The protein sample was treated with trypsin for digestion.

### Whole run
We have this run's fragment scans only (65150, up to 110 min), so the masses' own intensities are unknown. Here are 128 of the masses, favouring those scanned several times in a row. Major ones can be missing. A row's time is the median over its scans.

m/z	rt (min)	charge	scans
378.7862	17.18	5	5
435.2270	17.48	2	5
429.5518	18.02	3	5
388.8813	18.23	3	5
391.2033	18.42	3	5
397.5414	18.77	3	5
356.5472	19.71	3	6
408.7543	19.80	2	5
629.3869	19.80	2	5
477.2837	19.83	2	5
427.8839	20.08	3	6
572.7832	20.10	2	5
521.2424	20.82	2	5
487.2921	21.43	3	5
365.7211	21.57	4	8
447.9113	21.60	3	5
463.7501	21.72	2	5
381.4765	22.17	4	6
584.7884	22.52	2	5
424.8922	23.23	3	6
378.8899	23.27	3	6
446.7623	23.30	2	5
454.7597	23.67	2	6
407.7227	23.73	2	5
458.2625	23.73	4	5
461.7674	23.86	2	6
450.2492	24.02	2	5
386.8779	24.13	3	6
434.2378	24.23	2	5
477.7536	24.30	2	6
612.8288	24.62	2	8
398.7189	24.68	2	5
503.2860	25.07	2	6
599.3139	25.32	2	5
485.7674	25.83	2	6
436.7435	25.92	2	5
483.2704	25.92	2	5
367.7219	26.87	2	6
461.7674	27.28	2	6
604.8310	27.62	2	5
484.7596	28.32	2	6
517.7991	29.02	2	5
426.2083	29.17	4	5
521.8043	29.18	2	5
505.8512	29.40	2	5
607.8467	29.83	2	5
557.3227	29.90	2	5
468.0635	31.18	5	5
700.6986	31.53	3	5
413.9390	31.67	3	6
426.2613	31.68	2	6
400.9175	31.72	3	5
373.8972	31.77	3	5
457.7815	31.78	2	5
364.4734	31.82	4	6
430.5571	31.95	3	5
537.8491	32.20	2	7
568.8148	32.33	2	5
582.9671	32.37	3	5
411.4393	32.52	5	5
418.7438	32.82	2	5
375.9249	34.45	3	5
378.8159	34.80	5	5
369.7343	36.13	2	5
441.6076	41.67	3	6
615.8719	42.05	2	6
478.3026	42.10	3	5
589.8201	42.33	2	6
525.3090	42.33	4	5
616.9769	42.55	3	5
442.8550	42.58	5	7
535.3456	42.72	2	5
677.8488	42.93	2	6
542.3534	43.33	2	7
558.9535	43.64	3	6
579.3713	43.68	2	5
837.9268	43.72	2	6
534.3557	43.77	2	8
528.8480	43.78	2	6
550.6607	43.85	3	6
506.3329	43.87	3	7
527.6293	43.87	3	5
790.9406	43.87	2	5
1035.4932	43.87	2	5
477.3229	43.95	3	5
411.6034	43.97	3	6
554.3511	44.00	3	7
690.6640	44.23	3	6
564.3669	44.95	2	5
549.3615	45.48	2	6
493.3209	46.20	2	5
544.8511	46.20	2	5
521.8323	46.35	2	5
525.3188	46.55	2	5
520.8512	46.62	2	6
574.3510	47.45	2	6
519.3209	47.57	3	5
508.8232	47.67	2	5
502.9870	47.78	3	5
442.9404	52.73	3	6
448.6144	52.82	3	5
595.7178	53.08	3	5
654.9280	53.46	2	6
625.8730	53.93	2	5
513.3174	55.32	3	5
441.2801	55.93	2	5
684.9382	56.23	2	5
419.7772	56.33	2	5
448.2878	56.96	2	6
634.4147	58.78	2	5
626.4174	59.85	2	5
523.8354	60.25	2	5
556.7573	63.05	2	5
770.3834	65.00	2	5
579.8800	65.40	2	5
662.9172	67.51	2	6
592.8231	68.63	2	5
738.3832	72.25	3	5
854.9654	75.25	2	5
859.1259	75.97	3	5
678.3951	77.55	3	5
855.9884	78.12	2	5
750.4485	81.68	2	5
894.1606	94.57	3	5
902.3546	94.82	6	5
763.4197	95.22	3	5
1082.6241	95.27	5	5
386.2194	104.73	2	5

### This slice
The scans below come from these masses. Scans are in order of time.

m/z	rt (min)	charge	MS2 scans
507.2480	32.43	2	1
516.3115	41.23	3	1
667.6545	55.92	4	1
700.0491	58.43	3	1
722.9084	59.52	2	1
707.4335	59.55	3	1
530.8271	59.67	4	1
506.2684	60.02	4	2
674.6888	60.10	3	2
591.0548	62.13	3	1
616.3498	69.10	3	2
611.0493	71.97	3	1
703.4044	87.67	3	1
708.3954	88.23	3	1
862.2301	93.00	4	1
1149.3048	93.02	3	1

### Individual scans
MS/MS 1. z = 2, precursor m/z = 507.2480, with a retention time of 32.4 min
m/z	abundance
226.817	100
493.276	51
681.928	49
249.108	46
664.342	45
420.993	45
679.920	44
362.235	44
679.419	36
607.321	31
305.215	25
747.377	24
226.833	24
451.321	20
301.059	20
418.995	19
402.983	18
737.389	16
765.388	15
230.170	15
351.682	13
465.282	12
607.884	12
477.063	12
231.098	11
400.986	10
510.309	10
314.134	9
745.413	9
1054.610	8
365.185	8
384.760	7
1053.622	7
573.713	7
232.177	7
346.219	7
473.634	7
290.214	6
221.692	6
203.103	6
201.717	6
Explained peaks:
ion	m/z
y2-H2O	231.098
y2	249.108
cleaved tag	305.215
b1	362.235
a2	465.282
b2	493.276
b3	607.321
b4	664.342
a5	737.389
b5-H2O	747.377
b5	765.388
First choice: (tmtpro)-GMNGTTE (confidence 95%)

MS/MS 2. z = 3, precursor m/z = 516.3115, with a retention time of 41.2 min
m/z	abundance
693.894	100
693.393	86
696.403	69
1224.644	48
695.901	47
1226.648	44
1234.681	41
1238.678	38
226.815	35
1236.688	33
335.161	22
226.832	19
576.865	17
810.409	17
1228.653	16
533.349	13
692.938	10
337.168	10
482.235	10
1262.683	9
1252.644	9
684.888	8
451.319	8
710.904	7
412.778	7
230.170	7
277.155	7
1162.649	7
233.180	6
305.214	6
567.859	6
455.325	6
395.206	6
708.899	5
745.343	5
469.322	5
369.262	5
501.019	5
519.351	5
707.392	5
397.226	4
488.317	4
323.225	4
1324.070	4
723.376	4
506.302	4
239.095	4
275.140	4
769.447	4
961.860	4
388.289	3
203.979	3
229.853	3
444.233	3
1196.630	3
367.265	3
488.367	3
Explained peaks:
ion	m/z
cleaved tag	305.214
b1++	369.262
y3	395.206
b2++	412.778
b3++	469.322
y4	482.235
b4++	533.349
b5-H2O++	567.859
b5++	576.865
y6	723.376
y7	810.409
First choice: (tmtpro)-K(tmtpro)SLQSYGR (confidence 90%)

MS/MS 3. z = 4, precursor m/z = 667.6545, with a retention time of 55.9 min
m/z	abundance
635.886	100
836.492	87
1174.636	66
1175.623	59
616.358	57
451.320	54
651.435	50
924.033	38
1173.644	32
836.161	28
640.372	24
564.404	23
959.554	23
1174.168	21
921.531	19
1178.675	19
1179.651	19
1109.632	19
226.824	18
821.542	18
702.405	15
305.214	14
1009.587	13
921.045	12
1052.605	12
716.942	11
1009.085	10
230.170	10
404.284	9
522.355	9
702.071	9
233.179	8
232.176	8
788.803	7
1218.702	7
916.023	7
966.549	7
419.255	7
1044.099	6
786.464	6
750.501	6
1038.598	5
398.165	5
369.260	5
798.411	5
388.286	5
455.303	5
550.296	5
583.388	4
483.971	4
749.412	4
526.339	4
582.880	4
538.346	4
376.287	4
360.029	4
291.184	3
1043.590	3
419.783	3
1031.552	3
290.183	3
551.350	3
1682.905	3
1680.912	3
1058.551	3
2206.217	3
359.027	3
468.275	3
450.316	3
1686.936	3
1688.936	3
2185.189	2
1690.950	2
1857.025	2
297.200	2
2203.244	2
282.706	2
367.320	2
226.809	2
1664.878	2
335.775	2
Explained peaks:
ion	m/z
y2++	282.706
cleaved tag	305.214
b1++	369.260
internal PGGAD	398.165
b2++	419.783
y1	451.320
b3++	455.303
b8+++	483.971
b5++	526.339
y2	564.404
b6++	582.880
b13+++	616.358
y3	651.435
b16+++	702.071
b16+++ iso1	702.405
b8-NH3++	716.942
y4	750.501
y5	821.542
b13++	924.033
b14++	959.554
b15++	1009.085
b15++ iso1	1009.587
b16-H2O++	1043.590
b16-NH3++	1044.099
b16++	1052.605
y10	1218.702
First choice: (tmtpro)-K(tmtpro)TAAAIREPGGADAVSLK(tmtpro) (confidence 99%)

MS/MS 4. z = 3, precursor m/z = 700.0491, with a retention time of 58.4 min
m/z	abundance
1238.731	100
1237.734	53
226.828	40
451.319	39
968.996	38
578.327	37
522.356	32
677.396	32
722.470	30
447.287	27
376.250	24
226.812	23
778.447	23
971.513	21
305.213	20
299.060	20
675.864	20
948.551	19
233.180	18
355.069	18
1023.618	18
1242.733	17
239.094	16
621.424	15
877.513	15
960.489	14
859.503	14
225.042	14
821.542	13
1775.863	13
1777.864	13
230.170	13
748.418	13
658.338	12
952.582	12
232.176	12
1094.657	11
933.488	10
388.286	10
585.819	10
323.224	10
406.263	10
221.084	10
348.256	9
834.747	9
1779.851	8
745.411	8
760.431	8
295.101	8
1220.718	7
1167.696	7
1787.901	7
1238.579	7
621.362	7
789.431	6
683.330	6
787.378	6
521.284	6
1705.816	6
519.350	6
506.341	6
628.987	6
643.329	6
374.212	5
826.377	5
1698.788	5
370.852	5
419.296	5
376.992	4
Explained peaks:
ion	m/z
cleaved tag	305.213
y3	374.212
b1	406.263
b2	519.350
y4	521.284
y5	658.338
y8++	675.864
b4	748.418
y6	787.378
b8++	789.431
First choice: (tmtpro)-TLNDMK(tmtpro)EHFAQR (confidence 90%)
Further peaks fit a co-eluting peptide: (tmtpro)-AAMVTVAK(tmtpro)/2 at m/z 699.93, with b2 447.287, y1 451.319, y2 522.356, b3 578.327, y3 621.424, b4 677.396, y4 722.470, b5 778.447, y5 821.542, b6 877.513, b7 948.551, y6 952.582, y7 1023.618

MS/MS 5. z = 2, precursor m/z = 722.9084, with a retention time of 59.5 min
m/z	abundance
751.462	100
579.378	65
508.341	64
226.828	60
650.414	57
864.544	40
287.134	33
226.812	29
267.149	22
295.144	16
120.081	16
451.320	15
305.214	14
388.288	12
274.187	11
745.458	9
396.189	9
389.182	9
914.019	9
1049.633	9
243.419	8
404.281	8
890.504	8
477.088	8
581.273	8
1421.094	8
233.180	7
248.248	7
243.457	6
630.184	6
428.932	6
Explained peaks:
ion	m/z
Imm-F	120.081
a2	267.149
internal TGQ	287.134
b2	295.144
cleaved tag	305.214
b3	396.189
y1	451.320
y2	508.341
y3	579.378
b5	581.273
y4	650.414
y5	751.462
y6	864.544
y8	1049.633
First choice: FFTGQITAAGK(tmtpro) (confidence 99%)

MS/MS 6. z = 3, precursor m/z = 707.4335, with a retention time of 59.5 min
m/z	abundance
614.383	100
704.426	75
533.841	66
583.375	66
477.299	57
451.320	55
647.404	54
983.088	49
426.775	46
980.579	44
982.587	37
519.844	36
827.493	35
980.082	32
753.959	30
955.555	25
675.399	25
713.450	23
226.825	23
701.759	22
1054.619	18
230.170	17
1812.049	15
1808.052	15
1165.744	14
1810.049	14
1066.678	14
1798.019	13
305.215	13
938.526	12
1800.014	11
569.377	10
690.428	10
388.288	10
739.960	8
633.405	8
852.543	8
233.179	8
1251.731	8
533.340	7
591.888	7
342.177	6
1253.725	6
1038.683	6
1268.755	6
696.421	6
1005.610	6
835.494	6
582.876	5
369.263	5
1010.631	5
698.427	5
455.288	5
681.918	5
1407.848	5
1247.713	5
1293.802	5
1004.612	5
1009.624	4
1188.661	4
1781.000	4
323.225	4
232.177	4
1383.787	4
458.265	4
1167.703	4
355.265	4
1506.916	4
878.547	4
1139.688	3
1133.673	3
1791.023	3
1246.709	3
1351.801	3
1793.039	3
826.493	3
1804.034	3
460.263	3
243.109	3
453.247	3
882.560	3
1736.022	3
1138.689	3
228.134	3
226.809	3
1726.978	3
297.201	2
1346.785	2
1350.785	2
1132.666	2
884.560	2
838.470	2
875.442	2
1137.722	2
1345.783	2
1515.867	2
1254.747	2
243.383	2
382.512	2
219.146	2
Explained peaks:
ion	m/z
internal VQ	228.134
internal QN	243.109
cleaved tag	305.215
internal VQN	342.177
b1++	369.263
b2++	426.775
y1	451.320
b3++	477.299
b4++	533.841
b5++	583.375
y2	614.383
b6++	647.404
y3-NH3	696.421
precursor-NH3+++	701.759
b7++	704.426
y3	713.450
b8++	753.959
b9-H2O++	826.493
y4	827.493
b9++	835.494
b2	852.543
y5-NH3	938.526
y5	955.555
a4	1038.683
y6	1054.619
b4	1066.678
b5	1165.744
y7	1167.703
y8-NH3	1251.731
y8	1268.755
b6	1293.802
y9	1383.787
b7	1407.848
b8	1506.916
First choice: (tmtpro)-K(tmtpro)DTIVQNVYK(tmtpro) (confidence 99%)

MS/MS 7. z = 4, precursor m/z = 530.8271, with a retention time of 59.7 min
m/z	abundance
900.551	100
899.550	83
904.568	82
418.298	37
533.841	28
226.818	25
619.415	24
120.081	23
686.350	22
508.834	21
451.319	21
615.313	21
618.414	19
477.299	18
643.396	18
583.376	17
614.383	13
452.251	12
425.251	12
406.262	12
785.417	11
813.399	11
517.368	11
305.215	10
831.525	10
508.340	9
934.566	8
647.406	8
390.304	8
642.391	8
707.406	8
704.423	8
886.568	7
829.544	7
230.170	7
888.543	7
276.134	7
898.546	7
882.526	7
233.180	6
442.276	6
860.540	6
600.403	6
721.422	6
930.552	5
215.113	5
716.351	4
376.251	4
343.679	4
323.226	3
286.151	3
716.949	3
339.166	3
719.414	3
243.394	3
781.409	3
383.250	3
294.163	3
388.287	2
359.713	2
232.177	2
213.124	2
The same neutral mass as scan 6, in a different charge state and at about the same time. Recurring here: that scan's b3++, b4++, b5++, b6++, b7++, y1 and y2.
Explained peaks:
ion	m/z
cleaved tag	305.215
y1	451.319
b3++	477.299
b4++	533.841
b5++	583.376
y2	614.383
b6++	647.406
b7++	704.423
First choice: (tmtpro)-K(tmtpro)DTIVQNVYK(tmtpro) (confidence 90%)

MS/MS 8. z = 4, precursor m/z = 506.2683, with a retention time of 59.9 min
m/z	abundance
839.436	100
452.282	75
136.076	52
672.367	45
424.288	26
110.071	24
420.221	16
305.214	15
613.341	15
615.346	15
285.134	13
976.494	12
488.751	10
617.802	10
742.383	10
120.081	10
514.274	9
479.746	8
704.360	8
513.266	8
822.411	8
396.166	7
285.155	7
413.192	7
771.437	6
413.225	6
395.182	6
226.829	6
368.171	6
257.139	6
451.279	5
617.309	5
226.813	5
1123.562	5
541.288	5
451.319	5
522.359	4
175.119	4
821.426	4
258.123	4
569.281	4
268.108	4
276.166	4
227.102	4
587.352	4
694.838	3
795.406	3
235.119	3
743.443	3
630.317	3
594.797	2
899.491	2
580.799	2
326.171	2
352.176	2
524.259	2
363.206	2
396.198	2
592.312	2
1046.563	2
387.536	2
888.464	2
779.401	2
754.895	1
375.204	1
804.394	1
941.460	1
Explained peaks:
ion	m/z
Imm-H	110.071
Imm-F	120.081
Imm-Y	136.076
y1	175.119
internal PE	227.102
internal HP	235.119
internal FH-CO	257.139
y2	276.166
internal FH	285.134
internal GVQ	285.155
cleaved tag	305.214
y8+++	326.171
internal VQF	375.204
y3-NH3	396.198
internal QFH	413.192
y3	413.225
y7++	420.221
a1	424.288
b1	452.282
y8-H2O++	479.746
y8++	488.751
y4	514.274
y13+++	524.259
a2	587.352
b7++	592.312
y5	613.341
b2	615.346
y10-H2O++	617.309
y10-NH3++	617.802
b3	672.367
y12++	704.360
y6	742.383
a4	743.443
b10++	754.895
b4	771.437
y7-H2O	821.426
y7-NH3	822.411
y7	839.436
b5	899.491
y8	976.494
b6	1046.563
y9	1123.562
First choice: (tmtpro)-FYGVQFHPEVTHTR (confidence 99%)

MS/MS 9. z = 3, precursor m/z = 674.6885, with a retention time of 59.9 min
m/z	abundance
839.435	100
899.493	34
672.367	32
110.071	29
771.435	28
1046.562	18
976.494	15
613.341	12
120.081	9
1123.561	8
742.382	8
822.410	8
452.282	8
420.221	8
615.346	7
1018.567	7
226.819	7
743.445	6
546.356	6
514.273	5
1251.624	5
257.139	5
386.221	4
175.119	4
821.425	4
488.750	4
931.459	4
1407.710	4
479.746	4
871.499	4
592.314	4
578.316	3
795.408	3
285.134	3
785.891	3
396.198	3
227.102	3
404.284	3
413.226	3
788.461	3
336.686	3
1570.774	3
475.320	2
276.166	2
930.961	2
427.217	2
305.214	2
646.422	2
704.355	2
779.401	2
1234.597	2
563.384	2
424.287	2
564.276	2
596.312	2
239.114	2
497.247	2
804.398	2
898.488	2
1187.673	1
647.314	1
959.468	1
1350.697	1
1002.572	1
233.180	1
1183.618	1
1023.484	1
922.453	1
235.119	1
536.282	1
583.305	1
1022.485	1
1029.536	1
Same neutral mass as scan 8, in a different charge state and at about the same time. The peaks in common include scan 8's y5, y6, y7, y7++, y8, y8++, y9 and y12++.
Explained peaks:
ion	m/z
Imm-H	110.071
Imm-F	120.081
y1	175.119
internal PE	227.102
internal HP	235.119
internal TH	239.114
internal FH-CO	257.139
y2	276.166
internal FH	285.134
cleaved tag	305.214
y3-NH3	396.198
y3	413.226
y7++	420.221
a1	424.287
internal PEVT	427.217
b1	452.282
y8-H2O++	479.746
y8++	488.750
y4-NH3	497.247
y4	514.273
internal PEVTH	564.276
b7-H2O++	583.305
b7++	592.314
y5-NH3	596.312
y5	613.341
b2	615.346
b3	672.367
y12++	704.355
y6	742.382
a4	743.445
b4	771.435
y13++	785.891
y7-H2O	821.425
y7-NH3	822.410
y7	839.435
a5	871.499
b5	899.493
y8-NH3	959.468
y8	976.494
a6	1018.567
b6-NH3	1029.536
b6	1046.562
y9	1123.561
b7	1183.618
y10-NH3	1234.597
y10	1251.624
y11	1350.697
y12	1407.710
y13	1570.774
First choice: (tmtpro)-FYGVQFHPEVTHTR (confidence 99%)

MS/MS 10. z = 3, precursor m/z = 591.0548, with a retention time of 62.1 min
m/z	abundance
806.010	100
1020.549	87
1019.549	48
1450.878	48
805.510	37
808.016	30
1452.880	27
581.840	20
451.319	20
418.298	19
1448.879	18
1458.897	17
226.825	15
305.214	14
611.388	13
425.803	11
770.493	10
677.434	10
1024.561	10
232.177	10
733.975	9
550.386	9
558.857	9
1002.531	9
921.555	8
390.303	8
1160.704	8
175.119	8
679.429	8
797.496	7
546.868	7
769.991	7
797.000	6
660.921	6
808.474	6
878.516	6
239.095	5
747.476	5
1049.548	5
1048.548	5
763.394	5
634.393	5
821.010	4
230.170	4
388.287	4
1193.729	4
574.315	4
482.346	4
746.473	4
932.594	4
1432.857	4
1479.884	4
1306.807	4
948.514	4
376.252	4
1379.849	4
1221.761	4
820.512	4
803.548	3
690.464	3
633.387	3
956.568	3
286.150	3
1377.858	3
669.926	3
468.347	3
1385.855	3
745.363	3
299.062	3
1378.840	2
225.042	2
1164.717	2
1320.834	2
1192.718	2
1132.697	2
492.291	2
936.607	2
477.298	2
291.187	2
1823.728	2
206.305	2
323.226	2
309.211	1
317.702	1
Explained peaks:
ion	m/z
cleaved tag	305.214
a1	390.303
b1	418.298
b2++	425.803
y1	451.319
b3++	482.346
b4++	546.868
y2	550.386
b5++	611.388
b6++	660.921
y6++	677.434
y3	679.429
y4	808.474
y5	921.555
b5	1221.761
b6	1320.834
First choice: (tmtpro)-IK(tmtpro)LEEVK(tmtpro) (confidence 99%)

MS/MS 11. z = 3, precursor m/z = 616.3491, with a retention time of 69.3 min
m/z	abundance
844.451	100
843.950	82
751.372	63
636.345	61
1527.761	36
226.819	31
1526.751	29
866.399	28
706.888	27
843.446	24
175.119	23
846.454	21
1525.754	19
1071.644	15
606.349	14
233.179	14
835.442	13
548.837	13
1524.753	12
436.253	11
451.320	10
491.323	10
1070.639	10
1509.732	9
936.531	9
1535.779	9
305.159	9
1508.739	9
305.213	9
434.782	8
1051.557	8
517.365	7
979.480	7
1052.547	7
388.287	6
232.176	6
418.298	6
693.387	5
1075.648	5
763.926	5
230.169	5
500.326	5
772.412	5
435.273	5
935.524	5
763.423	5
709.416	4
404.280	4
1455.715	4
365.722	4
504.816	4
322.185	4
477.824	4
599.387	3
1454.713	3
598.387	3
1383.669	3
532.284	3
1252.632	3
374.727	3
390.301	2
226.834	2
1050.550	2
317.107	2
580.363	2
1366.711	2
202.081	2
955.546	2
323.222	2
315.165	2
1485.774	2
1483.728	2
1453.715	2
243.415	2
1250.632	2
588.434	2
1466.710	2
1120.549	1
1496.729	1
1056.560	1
Explained peaks:
ion	m/z
y1	175.119
y2-NH3	305.159
cleaved tag	305.213
internal SNL	315.165
internal DSN	317.107
y2	322.185
b2++	434.782
y3	435.273
b1	436.253
b3++	491.323
y4-NH3	532.284
b4++	548.837
b5++	606.349
y5	636.345
b7++	706.888
y6	751.372
b8++	763.423
b8++ iso1	763.926
y7	866.399
y8	979.480
First choice: (tmtpro)-MK(tmtpro)LN(deam)DSNLFR (confidence 99%)

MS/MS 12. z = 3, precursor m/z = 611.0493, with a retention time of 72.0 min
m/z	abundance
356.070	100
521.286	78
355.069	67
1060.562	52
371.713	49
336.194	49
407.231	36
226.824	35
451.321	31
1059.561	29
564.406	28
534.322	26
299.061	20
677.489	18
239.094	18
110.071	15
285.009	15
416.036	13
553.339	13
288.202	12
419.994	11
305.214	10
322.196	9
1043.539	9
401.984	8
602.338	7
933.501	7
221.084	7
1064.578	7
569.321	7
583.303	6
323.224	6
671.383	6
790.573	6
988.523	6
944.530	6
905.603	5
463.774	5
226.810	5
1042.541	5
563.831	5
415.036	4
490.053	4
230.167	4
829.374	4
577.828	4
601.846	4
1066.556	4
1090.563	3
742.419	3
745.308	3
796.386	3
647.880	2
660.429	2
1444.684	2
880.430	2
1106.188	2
Explained peaks:
ion	m/z
Imm-H	110.071
cleaved tag	305.214
b3++	336.194
b4++	371.713
b5++	407.231
y1	451.321
b6++	463.774
b7++	521.286
b2	534.322
y2	564.406
b8-NH3++	569.321
b8++	577.828
b3	671.383
y3	677.489
b4	742.419
y4	790.573
y5	905.603
First choice: (tmtpro)-TQHAALDILIK(tmtpro) (confidence 99%)

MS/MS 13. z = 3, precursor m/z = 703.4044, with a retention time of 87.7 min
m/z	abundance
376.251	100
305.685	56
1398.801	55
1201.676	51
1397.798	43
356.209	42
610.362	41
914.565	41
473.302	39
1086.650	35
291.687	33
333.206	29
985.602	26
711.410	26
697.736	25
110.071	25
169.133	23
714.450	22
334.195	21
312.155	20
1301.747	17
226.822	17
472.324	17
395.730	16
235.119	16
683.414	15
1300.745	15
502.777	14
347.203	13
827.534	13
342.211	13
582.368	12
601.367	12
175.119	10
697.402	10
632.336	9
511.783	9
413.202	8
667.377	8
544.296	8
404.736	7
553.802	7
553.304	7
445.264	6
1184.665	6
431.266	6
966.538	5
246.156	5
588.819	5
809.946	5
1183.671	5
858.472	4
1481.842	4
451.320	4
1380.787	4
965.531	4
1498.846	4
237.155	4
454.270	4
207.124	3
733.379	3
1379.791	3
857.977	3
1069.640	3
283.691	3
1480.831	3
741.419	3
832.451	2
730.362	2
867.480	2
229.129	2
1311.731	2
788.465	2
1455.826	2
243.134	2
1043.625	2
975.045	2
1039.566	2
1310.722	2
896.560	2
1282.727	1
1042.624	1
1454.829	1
Explained peaks:
ion	m/z
Imm-H	110.071
y1	175.119
internal PH-CO	207.124
y2-NH3	229.129
internal PH	235.119
internal LE	243.134
y2	246.156
b3++	305.685
internal PVD	312.155
y3-NH3	342.211
b4-H2O++	347.203
b4++	356.209
b1	376.251
b5-H2O++	395.730
b5++	404.736
internal TPVD	413.202
b6-H2O++	445.264
b6++	454.270
y4	472.324
b2	473.302
b7-H2O++	502.777
b7++	511.783
b8-H2O++	553.304
b8-H2O++ iso1	553.802
a3	582.368
b9-H2O++	588.819
y5	601.367
b3	610.362
b10-H2O++	632.336
a4	683.414
precursor-H2O+++	697.402
precursor-NH3+++	697.736
b4	711.410
y6	714.450
y14-NH3++	741.419
b13-H2O++	809.946
y7	827.534
y16-H2O++	857.977
y16-NH3++	858.472
y8-H2O	896.560
y8	914.565
y9	985.602
y10	1086.650
y11-H2O	1183.671
y11-H2O iso1	1184.665
y11	1201.676
y12-H2O	1282.727
y12	1300.745
y12 iso1	1301.747
y13-H2O	1379.791
y13-H2O iso1	1380.787
y13	1397.798
y13 iso1	1398.801
y14-H2O	1480.831
y14-H2O iso1	1481.842
y14	1498.846
First choice: (tmtpro)-APHTPVDTASLLELLAR (confidence 99%)

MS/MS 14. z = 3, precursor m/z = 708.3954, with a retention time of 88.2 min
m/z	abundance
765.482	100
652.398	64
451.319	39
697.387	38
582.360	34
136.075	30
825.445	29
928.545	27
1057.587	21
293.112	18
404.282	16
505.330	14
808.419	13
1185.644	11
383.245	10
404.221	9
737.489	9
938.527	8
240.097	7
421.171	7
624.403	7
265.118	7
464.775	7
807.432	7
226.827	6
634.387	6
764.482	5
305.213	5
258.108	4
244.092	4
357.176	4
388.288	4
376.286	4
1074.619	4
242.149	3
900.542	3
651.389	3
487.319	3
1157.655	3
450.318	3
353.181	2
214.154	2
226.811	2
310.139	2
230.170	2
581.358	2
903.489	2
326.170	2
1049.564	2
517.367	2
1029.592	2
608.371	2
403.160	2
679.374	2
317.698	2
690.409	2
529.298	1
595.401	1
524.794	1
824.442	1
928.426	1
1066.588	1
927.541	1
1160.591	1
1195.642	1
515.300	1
Explained peaks:
ion	m/z
Imm-Y	136.075
internal QI-CO	214.154
internal EQ-H2O	240.097
internal QI	242.149
internal QD	244.092
internal EQ	258.108
internal YE-CO	265.118
internal YE	293.112
cleaved tag	305.213
internal IQD	357.176
a1	376.286
internal YEQ-H2O	403.160
y4-H2O++	404.221
b1	404.282
internal YEQ	421.171
y1	451.319
b2-H2O	487.319
b2	505.330
y6-H2O++	524.794
y2	582.360
a3	624.403
b3-H2O	634.387
b3	652.398
y3-H2O	679.374
y3	697.387
a4	737.489
b4	765.482
y4-H2O	807.432
y4-NH3	808.419
y4	825.445
b5	928.545
y5	938.527
a6	1029.592
y6-NH3	1049.564
b6	1057.587
y6	1066.588
a7	1157.655
b7	1185.644
First choice: (tmtpro)-VTFIYEQIQDMK(tmtpro) (confidence 99%)

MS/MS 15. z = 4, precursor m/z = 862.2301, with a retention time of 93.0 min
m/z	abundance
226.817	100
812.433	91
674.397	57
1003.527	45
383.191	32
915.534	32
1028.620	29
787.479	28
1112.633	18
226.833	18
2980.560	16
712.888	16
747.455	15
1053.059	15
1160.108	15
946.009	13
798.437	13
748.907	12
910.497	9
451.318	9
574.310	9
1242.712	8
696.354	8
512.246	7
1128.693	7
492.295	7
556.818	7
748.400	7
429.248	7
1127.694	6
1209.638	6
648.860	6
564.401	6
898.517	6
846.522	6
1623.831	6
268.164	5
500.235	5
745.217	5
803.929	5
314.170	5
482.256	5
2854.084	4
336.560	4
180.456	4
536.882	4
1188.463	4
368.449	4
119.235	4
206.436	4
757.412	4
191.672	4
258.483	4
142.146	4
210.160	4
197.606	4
Explained peaks:
ion	m/z
internal PVA	268.164
internal DVV	314.170
internal PVAD	383.191
internal LPAF	429.248
internal PVADV	482.256
b6++	492.295
internal PSQAQ	512.246
b7++	556.818
b9++	648.860
y6	674.397
b10++	712.888
b4	747.455
b11++	748.400
b11++ iso1	748.907
y7	787.479
b12-NH3++	803.929
b12++	812.433
b5	846.522
y8-NH3	898.517
b14++	910.497
y8	915.534
b15++	946.009
b16++	1003.527
y9	1028.620
b17++	1053.059
b7	1112.633
y10	1127.694
y10 iso1	1128.693
b19++	1160.108
b20++	1209.638
y11	1242.712
First choice: (tmtpro)-IITDVHEPSQAQPVADVVDVIQLPAFLAR (confidence 99%)

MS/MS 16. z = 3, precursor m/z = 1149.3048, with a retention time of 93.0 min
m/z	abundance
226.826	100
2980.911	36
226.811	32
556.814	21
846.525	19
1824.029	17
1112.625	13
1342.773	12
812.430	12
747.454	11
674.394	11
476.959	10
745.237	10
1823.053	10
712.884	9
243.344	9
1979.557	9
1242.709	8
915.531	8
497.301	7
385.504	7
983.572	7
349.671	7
Same neutral mass as scan 15, in a different charge state and at about the same time. The peaks in common include that scan's b5, b7, b7++, b10++, b12++, y6, y8 and y11.
Explained peaks:
ion	m/z
b7++	556.814
y6	674.394
b10++	712.884
b4	747.454
b12++	812.430
b5	846.525
y8	915.531
b6	983.572
b7	1112.625
y11	1242.709
y17	1823.053
First choice: (tmtpro)-IITDVHEPSQAQPVADVVDVIQLPAFLAR (confidence 90%)

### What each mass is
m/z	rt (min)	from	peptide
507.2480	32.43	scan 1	(tmtpro)-GMNGTTE
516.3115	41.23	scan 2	(tmtpro)-K(tmtpro)SLQSYGR
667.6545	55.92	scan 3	(tmtpro)-K(tmtpro)TAAAIREPGGADAVSLK(tmtpro)
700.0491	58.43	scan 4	(tmtpro)-TLNDMK(tmtpro)EHFAQR
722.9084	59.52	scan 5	FFTGQITAAGK(tmtpro)
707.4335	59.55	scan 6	(tmtpro)-K(tmtpro)DTIVQNVYK(tmtpro)
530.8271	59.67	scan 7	(tmtpro)-K(tmtpro)DTIVQNVYK(tmtpro)
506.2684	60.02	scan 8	(tmtpro)-FYGVQFHPEVTHTR
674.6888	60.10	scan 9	(tmtpro)-FYGVQFHPEVTHTR
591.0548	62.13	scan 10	(tmtpro)-IK(tmtpro)LEEVK(tmtpro)
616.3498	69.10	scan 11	(tmtpro)-MK(tmtpro)LN(deam)DSNLFR
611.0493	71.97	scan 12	(tmtpro)-TQHAALDILIK(tmtpro)
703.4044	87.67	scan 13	(tmtpro)-APHTPVDTASLLELLAR
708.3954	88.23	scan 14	(tmtpro)-VTFIYEQIQDMK(tmtpro)
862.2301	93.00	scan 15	(tmtpro)-IITDVHEPSQAQPVADVVDVIQLPAFLAR
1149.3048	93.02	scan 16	(tmtpro)-IITDVHEPSQAQPVADVVDVIQLPAFLAR